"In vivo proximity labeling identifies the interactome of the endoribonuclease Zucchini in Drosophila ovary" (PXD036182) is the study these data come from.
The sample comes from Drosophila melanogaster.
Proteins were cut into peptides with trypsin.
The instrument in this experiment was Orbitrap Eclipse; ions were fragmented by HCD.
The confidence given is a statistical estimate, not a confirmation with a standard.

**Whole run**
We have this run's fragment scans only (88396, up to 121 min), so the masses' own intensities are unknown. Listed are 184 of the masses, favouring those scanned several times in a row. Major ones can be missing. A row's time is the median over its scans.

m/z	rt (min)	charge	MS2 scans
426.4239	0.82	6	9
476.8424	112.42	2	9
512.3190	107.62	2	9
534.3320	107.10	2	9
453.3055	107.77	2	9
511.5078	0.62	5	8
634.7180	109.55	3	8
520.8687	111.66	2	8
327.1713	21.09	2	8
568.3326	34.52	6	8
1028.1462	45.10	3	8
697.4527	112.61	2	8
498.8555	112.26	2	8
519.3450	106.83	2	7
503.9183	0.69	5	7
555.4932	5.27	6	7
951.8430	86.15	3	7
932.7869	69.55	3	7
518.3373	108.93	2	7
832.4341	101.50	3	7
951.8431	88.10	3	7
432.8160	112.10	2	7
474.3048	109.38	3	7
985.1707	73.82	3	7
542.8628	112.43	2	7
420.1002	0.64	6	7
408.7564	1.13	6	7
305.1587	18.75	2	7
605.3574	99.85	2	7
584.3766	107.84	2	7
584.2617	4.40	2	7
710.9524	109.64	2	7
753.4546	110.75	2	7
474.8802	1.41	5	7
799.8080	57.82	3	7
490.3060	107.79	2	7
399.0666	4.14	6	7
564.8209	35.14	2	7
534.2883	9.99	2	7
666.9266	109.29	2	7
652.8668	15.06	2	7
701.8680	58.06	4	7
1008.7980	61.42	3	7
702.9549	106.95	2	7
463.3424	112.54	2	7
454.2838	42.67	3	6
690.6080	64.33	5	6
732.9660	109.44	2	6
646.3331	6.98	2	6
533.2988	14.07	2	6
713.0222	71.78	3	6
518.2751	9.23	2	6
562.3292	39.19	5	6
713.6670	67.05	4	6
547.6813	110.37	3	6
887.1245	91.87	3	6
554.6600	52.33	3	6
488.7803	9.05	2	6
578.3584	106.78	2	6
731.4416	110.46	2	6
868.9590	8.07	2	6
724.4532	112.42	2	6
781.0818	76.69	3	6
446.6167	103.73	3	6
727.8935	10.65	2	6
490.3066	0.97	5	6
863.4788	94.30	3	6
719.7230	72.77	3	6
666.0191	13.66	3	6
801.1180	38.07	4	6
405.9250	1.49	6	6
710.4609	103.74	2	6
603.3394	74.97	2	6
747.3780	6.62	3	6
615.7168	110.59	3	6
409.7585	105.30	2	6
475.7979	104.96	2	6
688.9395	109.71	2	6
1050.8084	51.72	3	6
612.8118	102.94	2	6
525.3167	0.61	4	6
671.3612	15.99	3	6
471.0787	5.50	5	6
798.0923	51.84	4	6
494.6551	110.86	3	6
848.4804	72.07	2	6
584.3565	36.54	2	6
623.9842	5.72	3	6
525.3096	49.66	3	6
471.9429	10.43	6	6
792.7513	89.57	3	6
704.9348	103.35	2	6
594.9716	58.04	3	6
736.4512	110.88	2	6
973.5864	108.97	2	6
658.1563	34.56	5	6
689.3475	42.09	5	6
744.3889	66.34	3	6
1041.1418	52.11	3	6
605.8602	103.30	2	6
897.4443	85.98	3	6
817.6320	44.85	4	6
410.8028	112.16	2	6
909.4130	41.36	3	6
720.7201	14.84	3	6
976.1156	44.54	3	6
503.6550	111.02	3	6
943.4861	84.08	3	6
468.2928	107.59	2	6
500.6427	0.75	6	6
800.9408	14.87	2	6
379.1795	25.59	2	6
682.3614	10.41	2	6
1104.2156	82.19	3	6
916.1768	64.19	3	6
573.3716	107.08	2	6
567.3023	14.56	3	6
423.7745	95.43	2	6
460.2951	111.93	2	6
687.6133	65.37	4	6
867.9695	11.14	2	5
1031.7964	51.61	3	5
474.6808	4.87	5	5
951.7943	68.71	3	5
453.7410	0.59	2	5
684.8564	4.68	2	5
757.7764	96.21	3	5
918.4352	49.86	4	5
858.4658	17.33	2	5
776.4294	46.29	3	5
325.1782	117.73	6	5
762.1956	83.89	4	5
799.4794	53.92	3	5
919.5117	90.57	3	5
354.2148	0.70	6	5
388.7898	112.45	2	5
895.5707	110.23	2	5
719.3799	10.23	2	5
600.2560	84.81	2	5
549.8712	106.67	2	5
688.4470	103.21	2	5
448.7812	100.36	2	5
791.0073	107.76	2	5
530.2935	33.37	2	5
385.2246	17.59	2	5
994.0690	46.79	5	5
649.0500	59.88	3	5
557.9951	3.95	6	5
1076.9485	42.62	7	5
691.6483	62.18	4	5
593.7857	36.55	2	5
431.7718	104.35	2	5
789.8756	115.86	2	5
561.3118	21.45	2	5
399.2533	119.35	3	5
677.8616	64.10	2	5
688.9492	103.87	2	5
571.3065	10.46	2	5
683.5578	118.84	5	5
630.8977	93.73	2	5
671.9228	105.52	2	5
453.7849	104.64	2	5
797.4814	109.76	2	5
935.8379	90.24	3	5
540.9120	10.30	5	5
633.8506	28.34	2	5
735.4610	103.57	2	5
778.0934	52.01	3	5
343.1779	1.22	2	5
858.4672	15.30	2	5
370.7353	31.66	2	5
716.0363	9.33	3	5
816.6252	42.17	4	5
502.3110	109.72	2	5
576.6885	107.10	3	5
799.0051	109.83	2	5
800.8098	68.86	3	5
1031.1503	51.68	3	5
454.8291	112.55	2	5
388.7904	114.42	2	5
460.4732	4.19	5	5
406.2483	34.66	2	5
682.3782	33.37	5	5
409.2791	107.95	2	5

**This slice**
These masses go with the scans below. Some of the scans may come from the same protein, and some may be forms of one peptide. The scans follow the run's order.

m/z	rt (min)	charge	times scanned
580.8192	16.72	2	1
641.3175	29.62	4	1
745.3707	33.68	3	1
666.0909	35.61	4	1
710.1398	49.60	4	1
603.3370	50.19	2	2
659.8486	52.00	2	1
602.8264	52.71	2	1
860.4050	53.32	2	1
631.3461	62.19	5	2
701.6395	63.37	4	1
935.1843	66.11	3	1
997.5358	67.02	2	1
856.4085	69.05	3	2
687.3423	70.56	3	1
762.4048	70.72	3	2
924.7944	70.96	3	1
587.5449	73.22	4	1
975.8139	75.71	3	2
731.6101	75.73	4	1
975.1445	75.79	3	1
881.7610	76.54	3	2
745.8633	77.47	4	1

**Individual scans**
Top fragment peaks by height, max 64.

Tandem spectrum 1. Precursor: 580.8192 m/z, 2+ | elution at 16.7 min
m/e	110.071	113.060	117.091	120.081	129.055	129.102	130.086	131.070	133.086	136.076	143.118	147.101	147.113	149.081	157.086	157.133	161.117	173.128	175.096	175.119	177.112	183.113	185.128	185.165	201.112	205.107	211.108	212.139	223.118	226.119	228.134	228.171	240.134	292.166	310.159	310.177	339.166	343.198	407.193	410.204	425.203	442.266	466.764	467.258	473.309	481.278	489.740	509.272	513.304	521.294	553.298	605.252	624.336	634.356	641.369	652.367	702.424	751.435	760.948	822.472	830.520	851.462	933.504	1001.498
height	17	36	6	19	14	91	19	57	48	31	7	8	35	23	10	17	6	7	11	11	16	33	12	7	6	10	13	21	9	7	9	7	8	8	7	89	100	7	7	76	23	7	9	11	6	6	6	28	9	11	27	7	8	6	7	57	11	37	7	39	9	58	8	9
Assignments: 147.113 -> y1 +K; 310.177 -> y2 +Y; 425.203 -> y3 +D; 553.298 -> y4 +K; 652.367 -> y5 +V; 751.435 -> y6 +V; 822.472 -> y7 +A; 211.108 -> b2 +(pyro)-QV; 339.166 -> b3 +Q; 410.204 -> b4 +A; 509.272 -> b5 +V; 851.462 -> b8 +VKD; 129.102 -> y1-H2O; 130.086 -> y1-NH3; 292.166 -> y2-H2O; 407.193 -> y3-H2O; 634.356 -> y5-H2O; 933.504 -> y8-NH3; 466.764 -> y8-H2O++; 467.258 -> y8-NH3++; 183.113 -> a2; 481.278 -> a5; 228.134 -> VQ internal; 228.171 -> VK internal; 343.198 -> VKD internal; 442.266 -> VVKD internal; 136.076 -> Y immonium
Interpretation: (pyro)-QVQAVVKDYK
Confidence: 99%
Protein: Elongation factor 1-gamma (eEF1gamma, Q9NJH0)

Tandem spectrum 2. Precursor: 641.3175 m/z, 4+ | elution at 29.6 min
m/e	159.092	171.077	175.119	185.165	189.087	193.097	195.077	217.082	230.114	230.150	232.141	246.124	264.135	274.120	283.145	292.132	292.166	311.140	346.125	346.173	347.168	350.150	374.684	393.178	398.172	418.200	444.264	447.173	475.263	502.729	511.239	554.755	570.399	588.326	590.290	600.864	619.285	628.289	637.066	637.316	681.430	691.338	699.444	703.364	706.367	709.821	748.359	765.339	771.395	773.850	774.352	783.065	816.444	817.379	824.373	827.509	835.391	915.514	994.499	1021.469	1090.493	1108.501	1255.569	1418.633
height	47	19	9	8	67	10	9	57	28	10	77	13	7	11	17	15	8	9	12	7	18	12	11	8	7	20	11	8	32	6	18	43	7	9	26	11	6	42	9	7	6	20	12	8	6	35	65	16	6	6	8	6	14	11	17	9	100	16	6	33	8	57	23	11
Assignments: 175.119 -> y1 +R; 232.141 -> y2 +G; 347.168 -> y3 +D; 475.263 -> y4 +K; 159.092 -> y4+++; 590.290 -> y5 +D; 691.338 -> y6 +T; 346.173 -> y6++; 748.359 -> y7 +G; 374.684 -> y7++; 835.391 -> y8 +S; 418.200 -> y8++; 1021.469 -> y9 +W; 511.239 -> y9++; 1108.501 -> y10 +S; 554.755 -> y10++; 1255.569 -> y11 +F; 628.289 -> y11++; 1418.633 -> y12 +Y; 709.821 -> y12++; 773.850 -> y13++ +Q; 824.373 -> y14++ +T; 994.499 -> y17++ +KLV; 217.082 -> b2 +SE; 346.125 -> b3 +E; 447.173 -> b4 +T; 703.364 -> b6 +KK; 816.444 -> b7 +L; 915.514 -> b8 +V; 771.395 -> b13++; 817.379 -> y8-H2O; 502.729 -> y9-NH3++; 1090.493 -> y10-H2O; 619.285 -> y11-H2O++; 765.339 -> y13-NH3++; 189.087 -> a2; 637.066 -> prec-NH3++++; 230.114 -> TQ internal; 230.150 -> TK internal; 246.124 -> SW-CO internal; 274.120 -> SW internal; 283.145 -> YF-CO internal; 311.140 -> YF internal; 393.178 -> TQY internal; 398.172 -> YFS internal; 637.316 -> prec-NH3++++ M+1; 774.352 -> y13++ M+1
Interpretation: SEETKKLVTQYFSWSGTDKDGR
Confidence: 99%
Protein: Elongation factor 1-gamma (eEF1gamma, Q9NJH0)

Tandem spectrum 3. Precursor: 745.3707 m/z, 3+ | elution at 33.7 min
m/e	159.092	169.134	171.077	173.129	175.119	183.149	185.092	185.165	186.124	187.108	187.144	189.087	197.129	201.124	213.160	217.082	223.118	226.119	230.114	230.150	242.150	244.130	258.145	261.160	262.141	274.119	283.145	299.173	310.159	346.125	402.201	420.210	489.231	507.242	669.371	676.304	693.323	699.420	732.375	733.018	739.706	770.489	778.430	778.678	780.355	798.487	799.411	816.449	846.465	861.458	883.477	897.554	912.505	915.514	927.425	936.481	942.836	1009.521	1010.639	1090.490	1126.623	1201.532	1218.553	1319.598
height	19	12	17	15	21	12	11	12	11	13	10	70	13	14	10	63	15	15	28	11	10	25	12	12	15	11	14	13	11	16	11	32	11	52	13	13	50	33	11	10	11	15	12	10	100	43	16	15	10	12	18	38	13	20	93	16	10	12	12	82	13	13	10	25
Compared with scan 2, this peptide measures about 328.15 Da lighter. Recurring here: that scan's b2, b3, b7 and b8. Shifted by that mass: scan 2's y5 to 262.141 (y2 here), y7 to 420.210 (y4 here), y8 to 507.242 (y5 here), y9 to 693.323 (y6 here), y10 to 780.355 (y7 here).
Assignments: 262.141 -> y2 +DK; 420.210 -> y4 +GT; 507.242 -> y5 +S; 693.323 -> y6 +W; 780.355 -> y7 +S; 927.425 -> y8 +F; 1090.490 -> y9 +Y; 1218.553 -> y10 +Q; 1319.598 -> y11 +T; 1009.521 -> y17++; 217.082 -> b2 +SE; 346.125 -> b3 +E; 816.449 -> b7; 915.514 -> b8 +V; 244.130 -> y2-H2O; 402.201 -> y4-H2O; 489.231 -> y5-H2O; 1201.532 -> y10-NH3; 936.481 -> y16-NH3++; 1126.623 -> b10-H2O; 189.087 -> a2; 173.129 -> VT-CO internal; 185.165 -> LV-CO internal; 201.124 -> VT internal; 213.160 -> LV internal; 230.114 -> TQ internal; 230.150 -> TK internal; 274.119 -> SW internal; 159.092 -> W immonium
Interpretation: SEETKKLVTQYFSWSGTDK
Confidence: 99%
Protein: Elongation factor 1-gamma (eEF1gamma, Q9NJH0)

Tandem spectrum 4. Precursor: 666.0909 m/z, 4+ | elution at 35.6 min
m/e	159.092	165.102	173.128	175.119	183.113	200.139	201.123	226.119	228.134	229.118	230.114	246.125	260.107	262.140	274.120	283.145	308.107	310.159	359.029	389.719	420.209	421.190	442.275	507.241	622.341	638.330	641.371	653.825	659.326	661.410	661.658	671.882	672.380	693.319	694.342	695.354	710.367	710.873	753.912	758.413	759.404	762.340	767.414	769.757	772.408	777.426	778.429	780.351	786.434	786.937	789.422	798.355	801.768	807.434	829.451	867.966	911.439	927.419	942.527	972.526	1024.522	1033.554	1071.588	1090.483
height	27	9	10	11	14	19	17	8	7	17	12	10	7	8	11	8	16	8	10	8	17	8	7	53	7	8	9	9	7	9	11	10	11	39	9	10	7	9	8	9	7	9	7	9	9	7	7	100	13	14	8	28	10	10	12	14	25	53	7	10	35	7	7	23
Compared with scan 3, this peptide measures about 427.24 Da heavier. The peaks in common include scan 3's y2, y4, y5, y6, y7, y8 and y9.
Assignments: 262.140 -> y2 +DK; 420.209 -> y4 +GT; 507.241 -> y5 +S; 693.319 -> y6 +W; 780.351 -> y7 +S; 927.419 -> y8 +F; 1090.483 -> y9 +Y; 229.118 -> b2 +LD; 671.882 -> b12++; 786.434 -> b14++ +TQ; 867.966 -> b15++ +Y; 762.340 -> y7-H2O; 777.426 -> b14-H2O++; 201.123 -> a2; 200.139 -> AK internal; 230.114 -> TQ internal; 246.125 -> SW-CO internal; 274.120 -> SW internal; 421.190 -> FSW internal; 159.092 -> W immonium; 672.380 -> b12++ M+1; 786.937 -> b14++ M+1
Interpretation: LDAKSEETKKLVTQYFSWSGTDK
Confidence: 90%
Protein: Elongation factor 1-gamma (eEF1gamma, Q9NJH0)

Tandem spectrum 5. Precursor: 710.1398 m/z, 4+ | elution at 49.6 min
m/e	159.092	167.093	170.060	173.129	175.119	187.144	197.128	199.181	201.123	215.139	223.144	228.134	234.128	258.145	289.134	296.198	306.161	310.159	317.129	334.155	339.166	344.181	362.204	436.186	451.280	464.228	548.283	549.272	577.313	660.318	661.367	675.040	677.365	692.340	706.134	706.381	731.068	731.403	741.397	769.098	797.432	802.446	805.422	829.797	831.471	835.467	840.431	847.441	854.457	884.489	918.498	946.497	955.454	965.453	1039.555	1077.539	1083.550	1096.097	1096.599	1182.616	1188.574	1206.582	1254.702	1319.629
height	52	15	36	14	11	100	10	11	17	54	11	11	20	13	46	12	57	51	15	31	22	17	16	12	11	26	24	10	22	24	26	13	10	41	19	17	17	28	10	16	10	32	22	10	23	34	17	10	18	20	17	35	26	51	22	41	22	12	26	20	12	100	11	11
Assignments: 436.186 -> y3 +C(cam)EK; 549.272 -> y4 +L; 677.365 -> y5 +K; 840.431 -> y6 +Y; 955.454 -> y7 +D; 1083.550 -> y8 +K; 1182.616 -> y9 +V; 854.457 -> y14++; 918.498 -> y15++ +K; 1039.555 -> y17++ +NQ; 1096.097 -> y18++ +L; 731.068 -> y18+++; 802.446 -> y20+++ +TI; 835.467 -> y21+++ +V; 884.489 -> y22+++ +F; 334.155 -> b2 +WF; 258.145 -> y2-H2O; 306.161 -> a2; 159.092 -> W immonium; 731.403 -> y18+++ M+1; 1096.599 -> y18++ M+1
Interpretation: WFVTILNQKQVQAVVKDYKLC(cam)EK
Confidence: 99%
Protein: Elongation factor 1-gamma (eEF1gamma, Q9NJH0)

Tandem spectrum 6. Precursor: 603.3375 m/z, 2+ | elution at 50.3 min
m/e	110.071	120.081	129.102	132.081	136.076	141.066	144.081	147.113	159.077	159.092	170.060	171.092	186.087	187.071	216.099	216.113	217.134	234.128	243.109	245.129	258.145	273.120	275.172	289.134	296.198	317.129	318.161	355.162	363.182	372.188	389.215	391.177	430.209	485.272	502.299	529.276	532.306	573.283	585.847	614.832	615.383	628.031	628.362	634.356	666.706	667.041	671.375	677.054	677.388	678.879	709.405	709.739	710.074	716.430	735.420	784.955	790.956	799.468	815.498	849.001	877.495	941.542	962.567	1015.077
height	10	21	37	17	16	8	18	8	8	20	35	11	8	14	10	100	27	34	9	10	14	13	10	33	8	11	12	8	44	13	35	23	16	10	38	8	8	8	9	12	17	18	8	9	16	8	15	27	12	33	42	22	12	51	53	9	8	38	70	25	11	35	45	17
Assignments: 147.113 -> y1 +K; 275.172 -> y2 +Q; 389.215 -> y3 +N; 502.299 -> y4 +L; 615.383 -> y5 +I; 716.430 -> y6 +T; 815.498 -> y7 +V; 962.567 -> y8 +F; 391.177 -> b2 +(cam)-WF; 129.102 -> y1-H2O; 258.145 -> y2-NH3; 372.188 -> y3-NH3; 485.272 -> y4-NH3; 573.283 -> b4-H2O; 216.113 -> a1; 363.182 -> a2; 120.081 -> F immonium; 159.092 -> W immonium
Interpretation: (cam)-WFVTILNQK
Confidence: 90%
Protein: Elongation factor 1-gamma (eEF1gamma, Q9NJH0)

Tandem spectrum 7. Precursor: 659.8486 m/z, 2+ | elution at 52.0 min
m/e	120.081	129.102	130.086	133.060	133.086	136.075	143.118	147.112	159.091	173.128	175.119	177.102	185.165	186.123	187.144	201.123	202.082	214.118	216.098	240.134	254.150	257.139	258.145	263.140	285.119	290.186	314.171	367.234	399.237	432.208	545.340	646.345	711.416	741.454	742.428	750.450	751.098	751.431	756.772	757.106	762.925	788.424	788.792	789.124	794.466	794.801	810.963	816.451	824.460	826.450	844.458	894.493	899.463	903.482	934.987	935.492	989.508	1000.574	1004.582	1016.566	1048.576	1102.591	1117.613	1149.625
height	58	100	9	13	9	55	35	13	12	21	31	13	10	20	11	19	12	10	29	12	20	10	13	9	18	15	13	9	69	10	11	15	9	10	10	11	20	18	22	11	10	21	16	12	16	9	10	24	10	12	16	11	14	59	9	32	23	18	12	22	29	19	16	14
Assignments: 175.119 -> y1 +R; 646.345 -> y4 +WVW; 816.451 -> y6 +GI; 903.482 -> y7 +S; 1016.566 -> y8 +I; 1117.613 -> y9 +T; 202.082 -> b2 +NS; 285.119 -> b3-H2O; 159.091 -> W immonium
Interpretation: NSTISGIWVWR
Confidence: 99%
Protein: Elongation factor 1-gamma (eEF1gamma, Q9NJH0)

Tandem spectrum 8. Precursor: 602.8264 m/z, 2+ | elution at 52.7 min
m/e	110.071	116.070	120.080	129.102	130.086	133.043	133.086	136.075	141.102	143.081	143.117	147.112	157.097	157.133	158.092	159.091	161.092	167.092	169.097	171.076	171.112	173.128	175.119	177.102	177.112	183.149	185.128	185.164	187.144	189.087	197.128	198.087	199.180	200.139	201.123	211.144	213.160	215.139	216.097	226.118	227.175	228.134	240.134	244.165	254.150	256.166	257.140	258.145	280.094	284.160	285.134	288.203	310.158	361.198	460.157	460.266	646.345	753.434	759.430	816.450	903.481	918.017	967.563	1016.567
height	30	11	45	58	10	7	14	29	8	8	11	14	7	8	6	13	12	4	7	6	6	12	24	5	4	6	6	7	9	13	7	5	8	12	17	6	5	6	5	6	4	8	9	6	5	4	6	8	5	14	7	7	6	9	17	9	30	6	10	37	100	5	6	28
Compared with scan 7, the neutral mass is about 114.04 Da lighter. The peaks in common include scan 7's y1, y4, y6, y7 and y8.
Assignments: 175.119 -> y1 +R; 361.198 -> y2 +W; 460.266 -> y3 +V; 646.345 -> y4 +W; 759.430 -> y5 +I; 816.450 -> y6 +G; 903.481 -> y7 +S; 1016.567 -> y8 +I; 189.087 -> b2 +ST; 158.092 -> y1-NH3; 171.076 -> b2-H2O; 284.160 -> b3-H2O; 161.092 -> a2; 240.134 -> ISG-H2O internal; 258.145 -> ISG internal; 159.091 -> W immonium
Interpretation: STISGIWVWR
Confidence: 99%
Protein: Elongation factor 1-gamma (eEF1gamma, Q9NJH0)

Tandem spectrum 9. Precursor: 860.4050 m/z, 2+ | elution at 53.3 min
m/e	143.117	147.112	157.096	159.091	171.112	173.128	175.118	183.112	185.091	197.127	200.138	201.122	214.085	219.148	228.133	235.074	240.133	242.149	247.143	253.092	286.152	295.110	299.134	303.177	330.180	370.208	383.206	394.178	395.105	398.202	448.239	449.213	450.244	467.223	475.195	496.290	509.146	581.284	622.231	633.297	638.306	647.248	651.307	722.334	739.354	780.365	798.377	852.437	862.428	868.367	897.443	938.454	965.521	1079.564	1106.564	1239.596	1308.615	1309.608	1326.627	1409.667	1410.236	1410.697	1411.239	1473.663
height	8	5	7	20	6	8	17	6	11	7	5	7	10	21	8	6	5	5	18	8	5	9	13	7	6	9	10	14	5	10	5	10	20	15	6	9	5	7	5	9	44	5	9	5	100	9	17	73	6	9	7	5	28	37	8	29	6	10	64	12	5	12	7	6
Assignments: 175.118 -> y1 +R; 303.177 -> y2 +Q; 450.244 -> y3 +F; 581.284 -> y4 +M; 638.306 -> y5 +G; 739.354 -> y6 +T; 852.437 -> y7 +I; 965.521 -> y8 +L; 1079.564 -> y9 +N; 1239.596 -> y10 +C(cam); 1326.627 -> y11 +S; 1473.663 -> y12 +M(ox); 247.143 -> b2 +VF; 394.178 -> b3 +M(ox); 868.367 -> b7; 286.152 -> y2-NH3; 722.334 -> y6-NH3; 1308.615 -> y11-H2O; 1309.608 -> y11-NH3; 1409.667 -> y12-CH4SO; 330.180 -> b3-CH4SO; 219.148 -> a2; 200.138 -> NL-CO internal; 228.133 -> NL internal; 235.074 -> M(ox)S internal; 295.110 -> FM(ox) internal; 395.105 -> M(ox)SC(cam) internal; 475.195 -> SC(cam)NL internal; 509.146 -> M(ox)SC(cam)N internal
Interpretation: VFM(ox)SC(cam)NLITGMFQR
Confidence: 99%
Protein: Elongation factor 1-gamma (eEF1gamma, Q9NJH0)

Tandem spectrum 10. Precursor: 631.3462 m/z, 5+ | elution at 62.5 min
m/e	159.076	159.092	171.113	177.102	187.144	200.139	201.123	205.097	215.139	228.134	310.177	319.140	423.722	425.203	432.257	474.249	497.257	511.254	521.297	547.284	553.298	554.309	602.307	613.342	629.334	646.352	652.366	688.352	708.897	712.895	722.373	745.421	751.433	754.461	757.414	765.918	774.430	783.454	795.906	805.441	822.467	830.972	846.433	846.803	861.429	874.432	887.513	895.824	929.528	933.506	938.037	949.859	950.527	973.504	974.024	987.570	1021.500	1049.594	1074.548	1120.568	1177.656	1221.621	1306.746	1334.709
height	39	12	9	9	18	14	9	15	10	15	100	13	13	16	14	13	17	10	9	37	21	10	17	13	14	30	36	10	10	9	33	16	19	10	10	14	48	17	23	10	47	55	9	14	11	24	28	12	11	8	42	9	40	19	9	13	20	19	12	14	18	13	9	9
Relative to scan 1, this peptide measures about 1992.07 Da heavier. Recurring here: that scan's y2, y3, y4, y5, y6 and y7.
Assignments: 310.177 -> y2 +YK; 425.203 -> y3 +D; 553.298 -> y4 +K; 652.366 -> y5 +V; 751.433 -> y6 +V; 822.467 -> y7 +A; 950.527 -> y8 +Q; 1049.594 -> y9 +V; 1177.656 -> y10 +Q; 774.430 -> y13++ +NQK; 830.972 -> y14++ +L; 887.513 -> y15++ +I; 938.037 -> y16++ +T; 987.570 -> y17++ +V; 949.859 -> y24+++; 159.076 -> b2 +SA; 805.441 -> y7-NH3; 933.506 -> y8-NH3; 708.897 -> y12-NH3++; 765.918 -> y13-NH3++; 929.528 -> y16-NH3++; 171.113 -> AV internal; 177.102 -> FG-CO internal; 187.144 -> TI-CO internal; 200.139 -> LN-CO internal; 201.123 -> VT internal; 205.097 -> FG internal; 215.139 -> TI internal; 228.134 -> LN internal; 319.140 -> FGN internal; 159.092 -> W immonium
Interpretation: SAFGNVNRWFVTILNQKQVQAVVKDYK
Confidence: 99%
Protein: Elongation factor 1-gamma (eEF1gamma, Q9NJH0)
Likely interfering peptide: LAGEIVNKTLKAVIGLC(cam)VVDASVR (4+, m/z 632.12): 432.257 -> y4; 547.284 -> y5; 646.352 -> y6; 745.421 -> y7

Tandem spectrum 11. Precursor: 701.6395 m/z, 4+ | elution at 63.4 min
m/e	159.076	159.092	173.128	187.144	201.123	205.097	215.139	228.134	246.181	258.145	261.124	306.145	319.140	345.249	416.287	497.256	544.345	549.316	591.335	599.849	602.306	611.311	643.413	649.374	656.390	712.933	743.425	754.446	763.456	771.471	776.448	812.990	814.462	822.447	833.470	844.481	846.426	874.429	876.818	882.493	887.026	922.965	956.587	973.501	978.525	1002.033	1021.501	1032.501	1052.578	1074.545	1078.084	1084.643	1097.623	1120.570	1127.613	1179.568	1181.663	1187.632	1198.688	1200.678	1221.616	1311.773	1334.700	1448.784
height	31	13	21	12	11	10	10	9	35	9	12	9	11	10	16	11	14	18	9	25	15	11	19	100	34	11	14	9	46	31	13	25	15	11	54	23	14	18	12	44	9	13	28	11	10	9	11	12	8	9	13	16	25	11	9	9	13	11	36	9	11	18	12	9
Compared with scan 10, the neutral mass is about 349.17 Da lighter. Recurring here: that scan's b2. Shifted by that mass, divided by the ion's charge: that scan's y13++ to 599.849 (y10++ here), y14++ to 656.390 (y11++ here), y15++ to 712.933 (y12++ here), y16++ to 763.456 (y13++ here), y17++ to 812.990 (y14++ here).
Assignments: 246.181 -> y2 +VK; 345.249 -> y3 +V; 173.128 -> y3++; 416.287 -> y4 +A; 544.345 -> y5 +Q; 643.413 -> y6 +V; 771.471 -> y7 +Q; 956.587 -> y8 +K(cam); 1084.643 -> y9 +Q; 1198.688 -> y10 +N; 599.849 -> y10++; 1311.773 -> y11 +L; 656.390 -> y11++; 712.933 -> y12++ +I; 763.456 -> y13++ +T; 812.990 -> y14++ +V; 743.425 -> y18+++; 776.448 -> y19+++ +V; 814.462 -> y20+++ +N; 833.470 -> y21+++ +G; 882.493 -> y22+++ +F; 159.076 -> b2 +SA; 306.145 -> b3 +F; 846.426 -> b8; 1032.501 -> b9 +W; 1179.568 -> b10 +F; 754.446 -> y7-NH3; 1181.663 -> y10-NH3; 591.335 -> y10-NH3++; 187.144 -> TI-CO internal; 201.123 -> VT internal; 205.097 -> FG internal; 215.139 -> TI internal; 228.134 -> LN internal; 319.140 -> FGN internal; 159.092 -> W immonium
Interpretation: SAFGNVNRWFVTILNQK(cam)QVQAVVK
Confidence: 90%
Protein: Elongation factor 1-gamma (eEF1gamma, Q9NJH0)

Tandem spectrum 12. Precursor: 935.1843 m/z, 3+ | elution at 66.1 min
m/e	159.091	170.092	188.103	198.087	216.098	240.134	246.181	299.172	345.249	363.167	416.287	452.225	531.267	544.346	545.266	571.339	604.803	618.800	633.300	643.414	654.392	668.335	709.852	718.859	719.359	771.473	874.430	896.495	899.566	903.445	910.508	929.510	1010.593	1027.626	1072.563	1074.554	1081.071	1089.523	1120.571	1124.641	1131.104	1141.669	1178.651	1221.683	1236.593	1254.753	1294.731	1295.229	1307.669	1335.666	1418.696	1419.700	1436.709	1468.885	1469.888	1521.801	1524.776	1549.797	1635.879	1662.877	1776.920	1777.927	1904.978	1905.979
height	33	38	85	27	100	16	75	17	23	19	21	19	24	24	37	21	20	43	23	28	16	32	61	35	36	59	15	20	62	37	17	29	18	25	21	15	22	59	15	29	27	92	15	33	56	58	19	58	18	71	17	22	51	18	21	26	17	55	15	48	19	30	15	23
Same neutral mass as scan 11, in a different charge state, but 3 min later. A modification may sit on another residue here, which would move the fragments between the two sites. The peaks in common include that scan's y2, y3, y4, y5, y6 and y7.
Assignments: 246.181 -> y2 +VK; 345.249 -> y3 +V; 416.287 -> y4 +A; 544.346 -> y5 +Q; 643.414 -> y6 +V; 771.473 -> y7 +Q; 899.566 -> y8 +K; 1027.626 -> y9 +Q; 1141.669 -> y10 +N; 571.339 -> y10++; 1254.753 -> y11 +L; 1468.885 -> y13 +TI; 1294.731 -> y22++; 216.098 -> b2 +(cam)-SA; 363.167 -> b3 +F; 633.300 -> b6 +GNV; 903.445 -> b8 +NR; 452.225 -> b8++; 1089.523 -> b9 +W; 545.266 -> b9++; 1236.593 -> b10 +F; 618.800 -> b10++; 1335.666 -> b11 +V; 668.335 -> b11++; 1436.709 -> b12 +T; 718.859 -> b12++; 1549.797 -> b13 +I; 1662.877 -> b14 +L; 1776.920 -> b15 +N; 1904.978 -> b16 +Q; 1081.071 -> b18++ +KQ; 1010.593 -> y9-NH3; 1124.641 -> y10-NH3; 198.087 -> b2-H2O; 1418.696 -> b12-H2O; 709.852 -> b12-H2O++; 1072.563 -> b18-NH3++; 188.103 -> a2; 1307.669 -> a11; 1521.801 -> a13; 929.510 -> prec-NH3+++; 299.172 -> VQA internal; 159.091 -> W immonium; 719.359 -> b12++ M+1; 1419.700 -> b12-H2O M+1; 1469.888 -> y13 M+1; 1777.927 -> b15 M+1; 1905.979 -> b16 M+1
Interpretation: (cam)-SAFGNVNRWFVTILNQKQVQAVVK
Confidence: 60%
Not ruled out: another sequence or form (confidence 40%)
Protein: Elongation factor 1-gamma (eEF1gamma, Q9NJH0), if the peptide is right

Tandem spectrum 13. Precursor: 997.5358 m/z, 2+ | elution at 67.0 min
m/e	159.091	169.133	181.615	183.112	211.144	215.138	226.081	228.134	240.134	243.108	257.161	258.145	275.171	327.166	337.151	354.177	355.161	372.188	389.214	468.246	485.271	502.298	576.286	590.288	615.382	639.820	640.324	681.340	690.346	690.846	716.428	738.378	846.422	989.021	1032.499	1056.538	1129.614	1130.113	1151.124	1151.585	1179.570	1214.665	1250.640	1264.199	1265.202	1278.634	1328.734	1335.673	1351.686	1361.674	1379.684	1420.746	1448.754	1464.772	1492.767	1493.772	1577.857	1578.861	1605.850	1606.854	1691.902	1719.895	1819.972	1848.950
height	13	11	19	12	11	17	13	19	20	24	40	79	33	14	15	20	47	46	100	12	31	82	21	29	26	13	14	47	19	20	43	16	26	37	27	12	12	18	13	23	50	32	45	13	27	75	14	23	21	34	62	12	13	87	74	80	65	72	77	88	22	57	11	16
Relative to scan 6, the neutral mass is about 788.40 Da heavier. Recurring here: that scan's y2, y3, y4, y5 and y6. Moved by the same mass: scan 6's b2 to 1179.570 (b10 here).
Assignments: 275.171 -> y2 +QK; 389.214 -> y3 +N; 502.298 -> y4 +L; 615.382 -> y5 +I; 716.428 -> y6 +T; 846.422 -> b8; 1032.499 -> b9 +W; 1179.570 -> b10 +F; 590.288 -> b10++; 1278.634 -> b11 +V; 639.820 -> b11++; 1379.684 -> b12 +T; 690.346 -> b12++; 1492.767 -> b13 +I; 1605.850 -> b14 +L; 1719.895 -> b15 +N; 257.161 -> y2-H2O; 258.145 -> y2-NH3; 372.188 -> y3-NH3; 485.271 -> y4-NH3; 1361.674 -> b12-H2O; 681.340 -> b12-H2O++; 738.378 -> b13-NH3++; 1250.640 -> a11; 1351.686 -> a12; 1464.772 -> a13; 1577.857 -> a14; 1691.902 -> a15; 989.021 -> prec-NH3++; 215.138 -> TI internal; 228.134 -> LN internal; 243.108 -> NQ internal; 159.091 -> W immonium; 640.324 -> b11++ M+1; 690.846 -> b12++ M+1; 1493.772 -> b13 M+1; 1578.861 -> a14 M+1; 1606.854 -> b14 M+1
Interpretation: SAFGNVNRWFVTILNQK
Confidence: 99%
Protein: Elongation factor 1-gamma (eEF1gamma, Q9NJH0)

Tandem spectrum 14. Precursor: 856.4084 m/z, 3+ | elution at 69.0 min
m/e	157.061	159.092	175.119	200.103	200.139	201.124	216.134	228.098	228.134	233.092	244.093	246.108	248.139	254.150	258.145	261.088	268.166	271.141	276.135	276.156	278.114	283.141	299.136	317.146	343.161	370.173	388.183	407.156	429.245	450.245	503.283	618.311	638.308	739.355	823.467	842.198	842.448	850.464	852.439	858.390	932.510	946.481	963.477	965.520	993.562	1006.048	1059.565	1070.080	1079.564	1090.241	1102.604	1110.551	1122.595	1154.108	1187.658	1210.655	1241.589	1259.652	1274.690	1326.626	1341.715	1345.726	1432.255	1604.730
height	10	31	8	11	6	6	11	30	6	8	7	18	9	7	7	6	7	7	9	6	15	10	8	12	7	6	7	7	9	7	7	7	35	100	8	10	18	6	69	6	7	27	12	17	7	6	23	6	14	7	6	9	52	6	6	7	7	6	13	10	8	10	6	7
Compared with scan 9, this peptide measures about 847.41 Da heavier. Shared peaks include that scan's y1, y3, y5, y6, y7, y8, y9 and y11. Shifted by that mass: scan 9's b3 to 1241.589 (b10 here).
Assignments: 175.119 -> y1 +R; 450.245 -> y3 +FQ; 638.308 -> y5 +GM; 739.355 -> y6 +T; 852.439 -> y7 +I; 965.520 -> y8 +L; 1079.564 -> y9 +N; 1326.626 -> y11 +SC(cam); 1604.730 -> y13 +FM; 278.114 -> b2 +YN; 407.156 -> b3 +E; 963.477 -> b8; 1110.551 -> b9 +F; 1241.589 -> b10 +M; 858.390 -> b14++; 261.088 -> b2-NH3
Interpretation: YNEELSKVFMSC(cam)NLITGMFQR
Confidence: 99%
Protein: Elongation factor 1-gamma (eEF1gamma, Q9NJH0)

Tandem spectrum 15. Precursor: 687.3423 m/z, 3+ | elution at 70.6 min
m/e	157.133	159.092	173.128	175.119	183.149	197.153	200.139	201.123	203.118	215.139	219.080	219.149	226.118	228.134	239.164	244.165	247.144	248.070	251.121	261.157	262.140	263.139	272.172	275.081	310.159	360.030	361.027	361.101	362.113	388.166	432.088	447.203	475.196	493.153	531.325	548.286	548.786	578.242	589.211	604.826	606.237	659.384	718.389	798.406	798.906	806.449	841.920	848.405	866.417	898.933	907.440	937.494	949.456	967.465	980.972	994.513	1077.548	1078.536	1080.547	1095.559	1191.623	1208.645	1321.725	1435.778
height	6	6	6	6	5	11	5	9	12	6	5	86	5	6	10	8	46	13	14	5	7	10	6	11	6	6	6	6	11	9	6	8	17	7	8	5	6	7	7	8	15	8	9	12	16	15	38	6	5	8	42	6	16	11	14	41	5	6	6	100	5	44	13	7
Assignments: 262.140 -> y2 +DK; 531.325 -> y4 +RL; 659.384 -> y5 +Q; 806.449 -> y6 +F; 937.494 -> y7 +M; 994.513 -> y8 +G; 1095.559 -> y9 +T; 548.286 -> y9++; 1208.645 -> y10 +I; 604.826 -> y10++; 1321.725 -> y11 +L; 1435.778 -> y12 +N; 718.389 -> y12++; 798.406 -> y13++ +C(cam); 841.920 -> y14++ +S; 907.440 -> y15++ +M; 980.972 -> y16++ +F; 247.144 -> b2 +VF; 1077.548 -> y9-H2O; 1078.536 -> y9-NH3; 1191.623 -> y10-NH3; 898.933 -> y15-NH3++; 447.203 -> b4-H2O; 219.149 -> a2; 200.139 -> NL-CO internal; 215.139 -> IT internal; 219.080 -> MS internal; 228.134 -> NL internal; 248.070 -> SC(cam) internal; 275.081 -> C(cam)N internal; 362.113 -> SC(cam)N internal; 388.166 -> C(cam)NL internal; 475.196 -> SC(cam)NL internal; 493.153 -> MSC(cam)N internal; 548.786 -> y9++ M+1; 798.906 -> y13++ M+1
Interpretation: VFMSC(cam)NLITGMFQRLDK
Confidence: 99%
Protein: Elongation factor 1-gamma (eEF1gamma, Q9NJH0)

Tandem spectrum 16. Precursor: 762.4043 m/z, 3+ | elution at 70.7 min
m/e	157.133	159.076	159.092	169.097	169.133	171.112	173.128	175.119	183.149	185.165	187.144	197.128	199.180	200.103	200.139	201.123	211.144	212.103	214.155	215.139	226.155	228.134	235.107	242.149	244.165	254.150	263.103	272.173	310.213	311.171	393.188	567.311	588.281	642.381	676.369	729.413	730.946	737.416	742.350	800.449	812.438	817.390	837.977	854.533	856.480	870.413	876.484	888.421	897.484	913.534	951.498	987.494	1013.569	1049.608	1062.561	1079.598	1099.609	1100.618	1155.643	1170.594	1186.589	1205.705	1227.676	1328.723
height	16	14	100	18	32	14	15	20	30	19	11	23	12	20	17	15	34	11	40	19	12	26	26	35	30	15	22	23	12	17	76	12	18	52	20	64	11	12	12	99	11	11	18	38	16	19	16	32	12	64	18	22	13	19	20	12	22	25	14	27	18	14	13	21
Assignments: 642.381 -> y6; 729.413 -> y7 +S; 800.449 -> y8 +A; 913.534 -> y9 +L; 1099.609 -> y10 +W; 1227.676 -> y11 +Q; 159.076 -> b2 +SA; 588.281 -> b6; 817.390 -> b9 +TAG; 888.421 -> b10 +A; 987.494 -> b11 +V; 1186.589 -> b13 +AQ; 254.150 -> b3-H2O; 742.350 -> b8-H2O; 870.413 -> b10-H2O; 244.165 -> a3; 200.103 -> AGA internal; 228.134 -> GAV internal; 242.149 -> AVA internal; 159.092 -> W immonium; 1100.618 -> y10 M+1
Interpretation: SALC(cam)GVTAGAVAQWLASPADLVK
Confidence: 99%
Protein: RH64870p (Ucp4A, Q9VX14)

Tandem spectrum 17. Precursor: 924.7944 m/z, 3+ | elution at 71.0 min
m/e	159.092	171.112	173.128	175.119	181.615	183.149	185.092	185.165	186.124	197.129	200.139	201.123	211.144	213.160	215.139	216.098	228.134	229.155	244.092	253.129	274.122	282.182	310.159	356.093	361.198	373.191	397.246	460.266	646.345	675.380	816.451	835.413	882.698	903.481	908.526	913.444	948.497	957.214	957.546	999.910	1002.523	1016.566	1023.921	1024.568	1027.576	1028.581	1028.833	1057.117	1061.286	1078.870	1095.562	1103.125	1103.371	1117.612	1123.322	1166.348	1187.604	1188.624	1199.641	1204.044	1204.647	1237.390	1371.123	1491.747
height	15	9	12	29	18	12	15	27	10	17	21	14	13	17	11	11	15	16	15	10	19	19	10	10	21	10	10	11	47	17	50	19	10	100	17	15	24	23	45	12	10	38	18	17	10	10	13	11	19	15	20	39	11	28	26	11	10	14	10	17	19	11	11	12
Assignments: 175.119 -> y1 +R; 361.198 -> y2 +W; 460.266 -> y3 +V; 646.345 -> y4 +W; 816.451 -> y6 +GI; 903.481 -> y7 +S; 1016.566 -> y8 +I; 1117.612 -> y9 +T; 1204.647 -> y10 +S; 200.139 -> b2 +KA; 675.380 -> b7; 835.413 -> b8 +C(cam); 948.497 -> b9 +L; 1095.562 -> b10 +F; 373.191 -> VC(cam)L internal; 159.092 -> W immonium
Interpretation: KAAFASVC(cam)LFGEDGNSTISGIWVWR via the M+1 peak
Confidence: 99%
Protein: Elongation factor 1-gamma (eEF1gamma, Q9NJH0)

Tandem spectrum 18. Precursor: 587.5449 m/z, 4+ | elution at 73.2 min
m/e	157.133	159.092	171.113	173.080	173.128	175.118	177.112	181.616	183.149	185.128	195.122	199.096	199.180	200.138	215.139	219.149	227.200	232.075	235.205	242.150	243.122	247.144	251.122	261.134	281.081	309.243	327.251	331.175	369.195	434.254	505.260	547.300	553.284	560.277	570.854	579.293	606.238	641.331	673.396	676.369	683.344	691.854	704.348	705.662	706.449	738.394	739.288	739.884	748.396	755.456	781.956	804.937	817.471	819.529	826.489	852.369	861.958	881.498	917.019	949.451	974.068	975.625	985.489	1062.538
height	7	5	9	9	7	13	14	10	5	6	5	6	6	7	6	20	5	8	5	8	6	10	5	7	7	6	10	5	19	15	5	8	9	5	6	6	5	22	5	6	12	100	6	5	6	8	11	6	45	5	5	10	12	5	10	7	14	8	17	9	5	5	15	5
Compared with scan 15, the neutral mass is about 287.15 Da heavier. The peaks in common include that scan's b2. Shifted by that mass, divided by the ion's charge: that scan's y9++ to 691.854 (y11++ here), y10++ to 748.396 (y12++ here), y12++ to 861.958 (y14++ here), y14++ to 985.489 (y16++ here).
Assignments: 175.118 -> y1 +R; 434.254 -> y3 +KM; 547.300 -> y8++; 641.331 -> y10++ +GM; 691.854 -> y11++ +T; 748.396 -> y12++ +I; 804.937 -> y13++ +L; 861.958 -> y14++ +N; 985.489 -> y16++ +SC(cam); 247.144 -> b2 +VF; 739.288 -> b6; 852.369 -> b7 +L; 683.344 -> y11-NH3++; 739.884 -> y12-NH3++; 219.149 -> a2; 215.139 -> IT internal
Interpretation: VFMSC(cam)NLITGMFQRLDKMR
Confidence: 99%
Protein: Elongation factor 1-gamma (eEF1gamma, Q9NJH0)

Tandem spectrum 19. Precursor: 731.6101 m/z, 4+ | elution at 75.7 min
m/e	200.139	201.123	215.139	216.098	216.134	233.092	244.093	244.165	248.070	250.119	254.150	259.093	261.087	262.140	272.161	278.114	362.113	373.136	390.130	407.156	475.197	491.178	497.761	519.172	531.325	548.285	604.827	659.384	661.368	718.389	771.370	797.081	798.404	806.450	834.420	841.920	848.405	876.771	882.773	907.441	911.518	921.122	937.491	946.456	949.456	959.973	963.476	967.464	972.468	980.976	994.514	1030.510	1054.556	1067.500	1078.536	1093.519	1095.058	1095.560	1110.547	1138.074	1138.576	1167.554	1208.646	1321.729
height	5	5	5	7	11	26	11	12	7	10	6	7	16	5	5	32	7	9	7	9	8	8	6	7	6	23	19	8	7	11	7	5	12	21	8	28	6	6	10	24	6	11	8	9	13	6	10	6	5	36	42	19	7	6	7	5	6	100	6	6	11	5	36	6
Compared with scan 14, the neutral mass is about 356.21 Da heavier. Shared peaks include that scan's b2, b3, b8 and b9. Moved by the same mass: that scan's y1 to 531.325 (y4 here), y3 to 806.450 (y6 here), y5 to 994.514 (y8 here), y6 to 1095.560 (y9 here), y7 to 1208.646 (y10 here).
Assignments: 262.140 -> y2 +DK; 531.325 -> y4 +RL; 659.384 -> y5 +Q; 806.450 -> y6 +F; 937.491 -> y7 +M; 994.514 -> y8 +G; 497.761 -> y8++; 1095.560 -> y9 +T; 548.285 -> y9++; 1208.646 -> y10 +I; 604.827 -> y10++; 1321.729 -> y11 +L; 661.368 -> y11++; 718.389 -> y12++ +N; 798.404 -> y13++ +C(cam); 841.920 -> y14++ +S; 907.441 -> y15++ +M; 980.976 -> y16++ +F; 1030.510 -> y17++ +V; 1138.074 -> y19++ +SK; 882.773 -> y22+++ +EEL; 278.114 -> b2 +YN; 407.156 -> b3 +E; 963.476 -> b8; 1110.547 -> b9 +F; 1078.536 -> y9-NH3; 972.468 -> y16-NH3++; 261.087 -> b2-NH3; 390.130 -> b3-NH3; 519.172 -> b4-NH3; 946.456 -> b8-NH3; 1093.519 -> b9-NH3; 250.119 -> a2; 201.123 -> LS internal; 215.139 -> IT internal; 216.098 -> NE-CO internal; 216.134 -> SK internal; 244.093 -> NE internal; 248.070 -> SC(cam) internal; 254.150 -> ITG-H2O internal; 259.093 -> EE internal; 272.161 -> ITG internal; 362.113 -> SC(cam)N internal; 373.136 -> NEE internal; 475.197 -> SC(cam)NL internal; 1138.576 -> y19++ M+1
Interpretation: YNEELSKVFMSC(cam)NLITGMFQRLDK
Confidence: 99%
Protein: Elongation factor 1-gamma (eEF1gamma, Q9NJH0)

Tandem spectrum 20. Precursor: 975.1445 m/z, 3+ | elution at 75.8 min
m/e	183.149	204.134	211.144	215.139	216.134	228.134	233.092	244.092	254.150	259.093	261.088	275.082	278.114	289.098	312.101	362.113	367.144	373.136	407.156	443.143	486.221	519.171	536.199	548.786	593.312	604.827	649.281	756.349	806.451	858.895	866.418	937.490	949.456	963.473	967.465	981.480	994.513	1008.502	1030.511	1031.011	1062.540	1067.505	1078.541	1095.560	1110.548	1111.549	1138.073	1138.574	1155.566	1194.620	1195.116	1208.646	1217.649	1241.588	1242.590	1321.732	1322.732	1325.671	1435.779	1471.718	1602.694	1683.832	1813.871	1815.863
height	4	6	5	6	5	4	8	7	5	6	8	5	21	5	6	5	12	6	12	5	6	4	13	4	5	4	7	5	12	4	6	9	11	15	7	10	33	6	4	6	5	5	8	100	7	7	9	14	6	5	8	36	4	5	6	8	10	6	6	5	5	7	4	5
The same neutral mass as scan 19, in a different charge state and at about the same time. Recurring here: that scan's y7, y8, y9, y10, y10++, y11, y17++ and y19++.
Assignments: 806.451 -> y6; 937.490 -> y7 +M; 994.513 -> y8 +G; 1095.560 -> y9 +T; 1208.646 -> y10 +I; 604.827 -> y10++; 1321.732 -> y11 +L; 1435.779 -> y12 +N; 1813.871 -> y15 +MSC(cam); 1030.511 -> y17++ +VF; 1138.073 -> y19++ +SK; 1194.620 -> y20++ +L; 278.114 -> b2 +YN; 407.156 -> b3 +E; 536.199 -> b4 +E; 649.281 -> b5 +L; 963.473 -> b8 +SKV; 1110.548 -> b9 +F; 1241.588 -> b10 +M; 1602.694 -> b13 +SC(cam)N; 1078.541 -> y9-NH3; 261.088 -> b2-NH3; 519.171 -> b4-NH3; 215.139 -> IT internal; 216.134 -> SK internal; 228.134 -> NL internal; 244.092 -> NE internal; 259.093 -> EE internal; 275.082 -> C(cam)N internal; 362.113 -> SC(cam)N internal; 373.136 -> NEE internal; 486.221 -> NEEL internal; 1031.011 -> y17++ M+1; 1111.549 -> b9 M+1; 1138.574 -> y19++ M+1; 1195.116 -> y20++ M+1; 1242.590 -> b10 M+1; 1322.732 -> y11 M+1
Interpretation: YNEELSKVFMSC(cam)NLITGMFQRLDK
Confidence: 99%
Protein: Elongation factor 1-gamma (eEF1gamma, Q9NJH0)

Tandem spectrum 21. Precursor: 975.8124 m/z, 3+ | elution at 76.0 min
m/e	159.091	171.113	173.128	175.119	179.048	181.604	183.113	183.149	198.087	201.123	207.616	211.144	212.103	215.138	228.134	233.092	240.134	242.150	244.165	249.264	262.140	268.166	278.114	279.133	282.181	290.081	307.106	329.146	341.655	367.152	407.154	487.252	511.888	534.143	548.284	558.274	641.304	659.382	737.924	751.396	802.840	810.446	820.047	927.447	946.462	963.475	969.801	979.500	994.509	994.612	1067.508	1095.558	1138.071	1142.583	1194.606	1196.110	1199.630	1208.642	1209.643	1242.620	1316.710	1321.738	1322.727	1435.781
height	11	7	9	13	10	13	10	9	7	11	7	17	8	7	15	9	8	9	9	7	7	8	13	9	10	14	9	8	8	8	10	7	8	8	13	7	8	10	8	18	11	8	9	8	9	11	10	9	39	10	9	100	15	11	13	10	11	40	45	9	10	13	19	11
Assignments: 262.140 -> y2 +DK; 659.382 -> y5 +QRL; 994.509 -> y8 +GMF; 1095.558 -> y9 +T; 548.284 -> y9++; 1208.642 -> y10 +I; 1321.738 -> y11 +L; 1435.781 -> y12 +N; 1138.071 -> y19++; 1194.606 -> y20++ +L; 278.114 -> b2 +YN; 407.154 -> b3 +E; 963.475 -> b8; 946.462 -> b8-NH3; 1209.643 -> y10 M+1
Interpretation: YNEELSKVFMSC(cam)NLITGMFQRLDK via the M+2 peak
Confidence: 99%
Protein: Elongation factor 1-gamma (eEF1gamma, Q9NJH0)

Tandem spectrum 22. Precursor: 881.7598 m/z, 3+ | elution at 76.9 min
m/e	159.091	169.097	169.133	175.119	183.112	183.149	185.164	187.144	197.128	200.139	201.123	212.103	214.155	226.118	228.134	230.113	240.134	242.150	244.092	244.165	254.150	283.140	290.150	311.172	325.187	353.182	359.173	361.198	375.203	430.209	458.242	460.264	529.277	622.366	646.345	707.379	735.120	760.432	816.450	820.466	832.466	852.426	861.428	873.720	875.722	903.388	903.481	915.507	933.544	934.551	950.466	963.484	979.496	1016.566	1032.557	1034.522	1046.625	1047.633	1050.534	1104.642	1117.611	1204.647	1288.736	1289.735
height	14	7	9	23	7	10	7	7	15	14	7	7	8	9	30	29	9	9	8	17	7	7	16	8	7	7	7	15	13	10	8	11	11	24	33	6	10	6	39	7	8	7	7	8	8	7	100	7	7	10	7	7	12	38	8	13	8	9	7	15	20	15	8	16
Against scan 7, this peptide measures about 1324.57 Da heavier. Shared peaks include that scan's y1, y4, y6, y7, y8 and y9.
Assignments: 175.119 -> y1 +R; 361.198 -> y2 +W; 460.264 -> y3 +V; 646.345 -> y4 +W; 816.450 -> y6 +GI; 903.481 -> y7 +S; 1016.566 -> y8 +I; 1117.611 -> y9 +T; 1204.647 -> y10 +S; 290.150 -> b3 +AAF; 430.209 -> b5-H2O; 529.277 -> b6-H2O; 183.112 -> IS-H2O internal; 201.123 -> IS internal; 159.091 -> W immonium
Interpretation: AAFASVC(cam)LFGEDGNSTISGIWVWR
Confidence: 90%
Protein: Elongation factor 1-gamma (eEF1gamma, Q9NJH0)

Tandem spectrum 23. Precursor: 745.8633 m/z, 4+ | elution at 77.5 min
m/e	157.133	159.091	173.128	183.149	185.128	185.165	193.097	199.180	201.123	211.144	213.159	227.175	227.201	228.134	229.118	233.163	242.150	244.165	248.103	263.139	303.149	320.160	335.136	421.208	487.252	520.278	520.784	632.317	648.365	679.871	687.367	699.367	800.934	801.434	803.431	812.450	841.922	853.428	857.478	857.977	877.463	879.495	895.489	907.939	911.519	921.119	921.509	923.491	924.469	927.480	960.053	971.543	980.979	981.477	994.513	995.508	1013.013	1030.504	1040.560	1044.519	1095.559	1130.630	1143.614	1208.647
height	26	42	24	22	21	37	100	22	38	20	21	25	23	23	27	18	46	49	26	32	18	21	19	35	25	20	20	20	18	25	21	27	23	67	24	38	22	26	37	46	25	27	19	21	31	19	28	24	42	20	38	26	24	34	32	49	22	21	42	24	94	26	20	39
Assignments: 994.513 -> y8; 1095.559 -> y9 +T; 1208.647 -> y10 +I; 841.922 -> y14++; 980.979 -> y16++ +FM; 1030.504 -> y17++ +V; 335.136 -> b2 +(cam)-YN; 193.097 -> a1; 981.477 -> y16++ M+1
Interpretation: (cam)-YNEELSKVFMSC(cam)NLITGMFQRLDK
Confidence: 30%
Not ruled out: another sequence or form (confidence 70%)
Protein: Elongation factor 1-gamma (eEF1gamma, Q9NJH0), if the peptide is right

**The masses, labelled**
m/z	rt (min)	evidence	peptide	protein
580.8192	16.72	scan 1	(pyro)-QVQAVVKDYK	eEF1gamma
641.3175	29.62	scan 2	SEETKKLVTQYFSWSGTDKDGR	eEF1gamma
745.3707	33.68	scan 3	SEETKKLVTQYFSWSGTDK	eEF1gamma
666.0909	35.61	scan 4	LDAKSEETKKLVTQYFSWSGTDK	eEF1gamma
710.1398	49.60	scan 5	WFVTILNQKQVQAVVKDYKLC(cam)EK	eEF1gamma
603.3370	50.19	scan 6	(cam)-WFVTILNQK	eEF1gamma
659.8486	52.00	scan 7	NSTISGIWVWR	eEF1gamma
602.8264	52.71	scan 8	STISGIWVWR	eEF1gamma
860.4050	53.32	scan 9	VFM(ox)SC(cam)NLITGMFQR	eEF1gamma
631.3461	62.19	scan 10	SAFGNVNRWFVTILNQKQVQAVVKDYK	eEF1gamma
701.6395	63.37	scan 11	SAFGNVNRWFVTILNQK(cam)QVQAVVK	eEF1gamma
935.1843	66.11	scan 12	(cam)-SAFGNVNRWFVTILNQKQVQAVVK (uncertain)	eEF1gamma, if the peptide is right
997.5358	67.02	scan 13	SAFGNVNRWFVTILNQK	eEF1gamma
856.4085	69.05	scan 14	YNEELSKVFMSC(cam)NLITGMFQR	eEF1gamma
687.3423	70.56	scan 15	VFMSC(cam)NLITGMFQRLDK	eEF1gamma
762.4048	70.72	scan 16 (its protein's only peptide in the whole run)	SALC(cam)GVTAGAVAQWLASPADLVK	Ucp4A (rests on one peptide)
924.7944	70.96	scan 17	KAAFASVC(cam)LFGEDGNSTISGIWVWR via the M+1 peak	eEF1gamma
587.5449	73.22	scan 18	VFMSC(cam)NLITGMFQRLDKMR	eEF1gamma
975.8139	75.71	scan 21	YNEELSKVFMSC(cam)NLITGMFQRLDK via the M+2 peak	eEF1gamma
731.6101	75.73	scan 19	YNEELSKVFMSC(cam)NLITGMFQRLDK	eEF1gamma
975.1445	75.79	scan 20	YNEELSKVFMSC(cam)NLITGMFQRLDK	eEF1gamma
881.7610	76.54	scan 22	AAFASVC(cam)LFGEDGNSTISGIWVWR	eEF1gamma
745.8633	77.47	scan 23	(cam)-YNEELSKVFMSC(cam)NLITGMFQRLDK (only a guess)	eEF1gamma, if the peptide is right

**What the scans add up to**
- Scans 1, 2, 3, 4, 5, 6, 7, 8, 9, 10, 11, 13, 14, 15, 17, 18, 19, 20, 21 and 22: 18 peptides of Elongation factor 1-gamma (eEF1gamma, Q9NJH0). These scans cover residues 178-208, 323-373 and 397-422 of its 431 residues. Scans 12 and 23 may belong here too.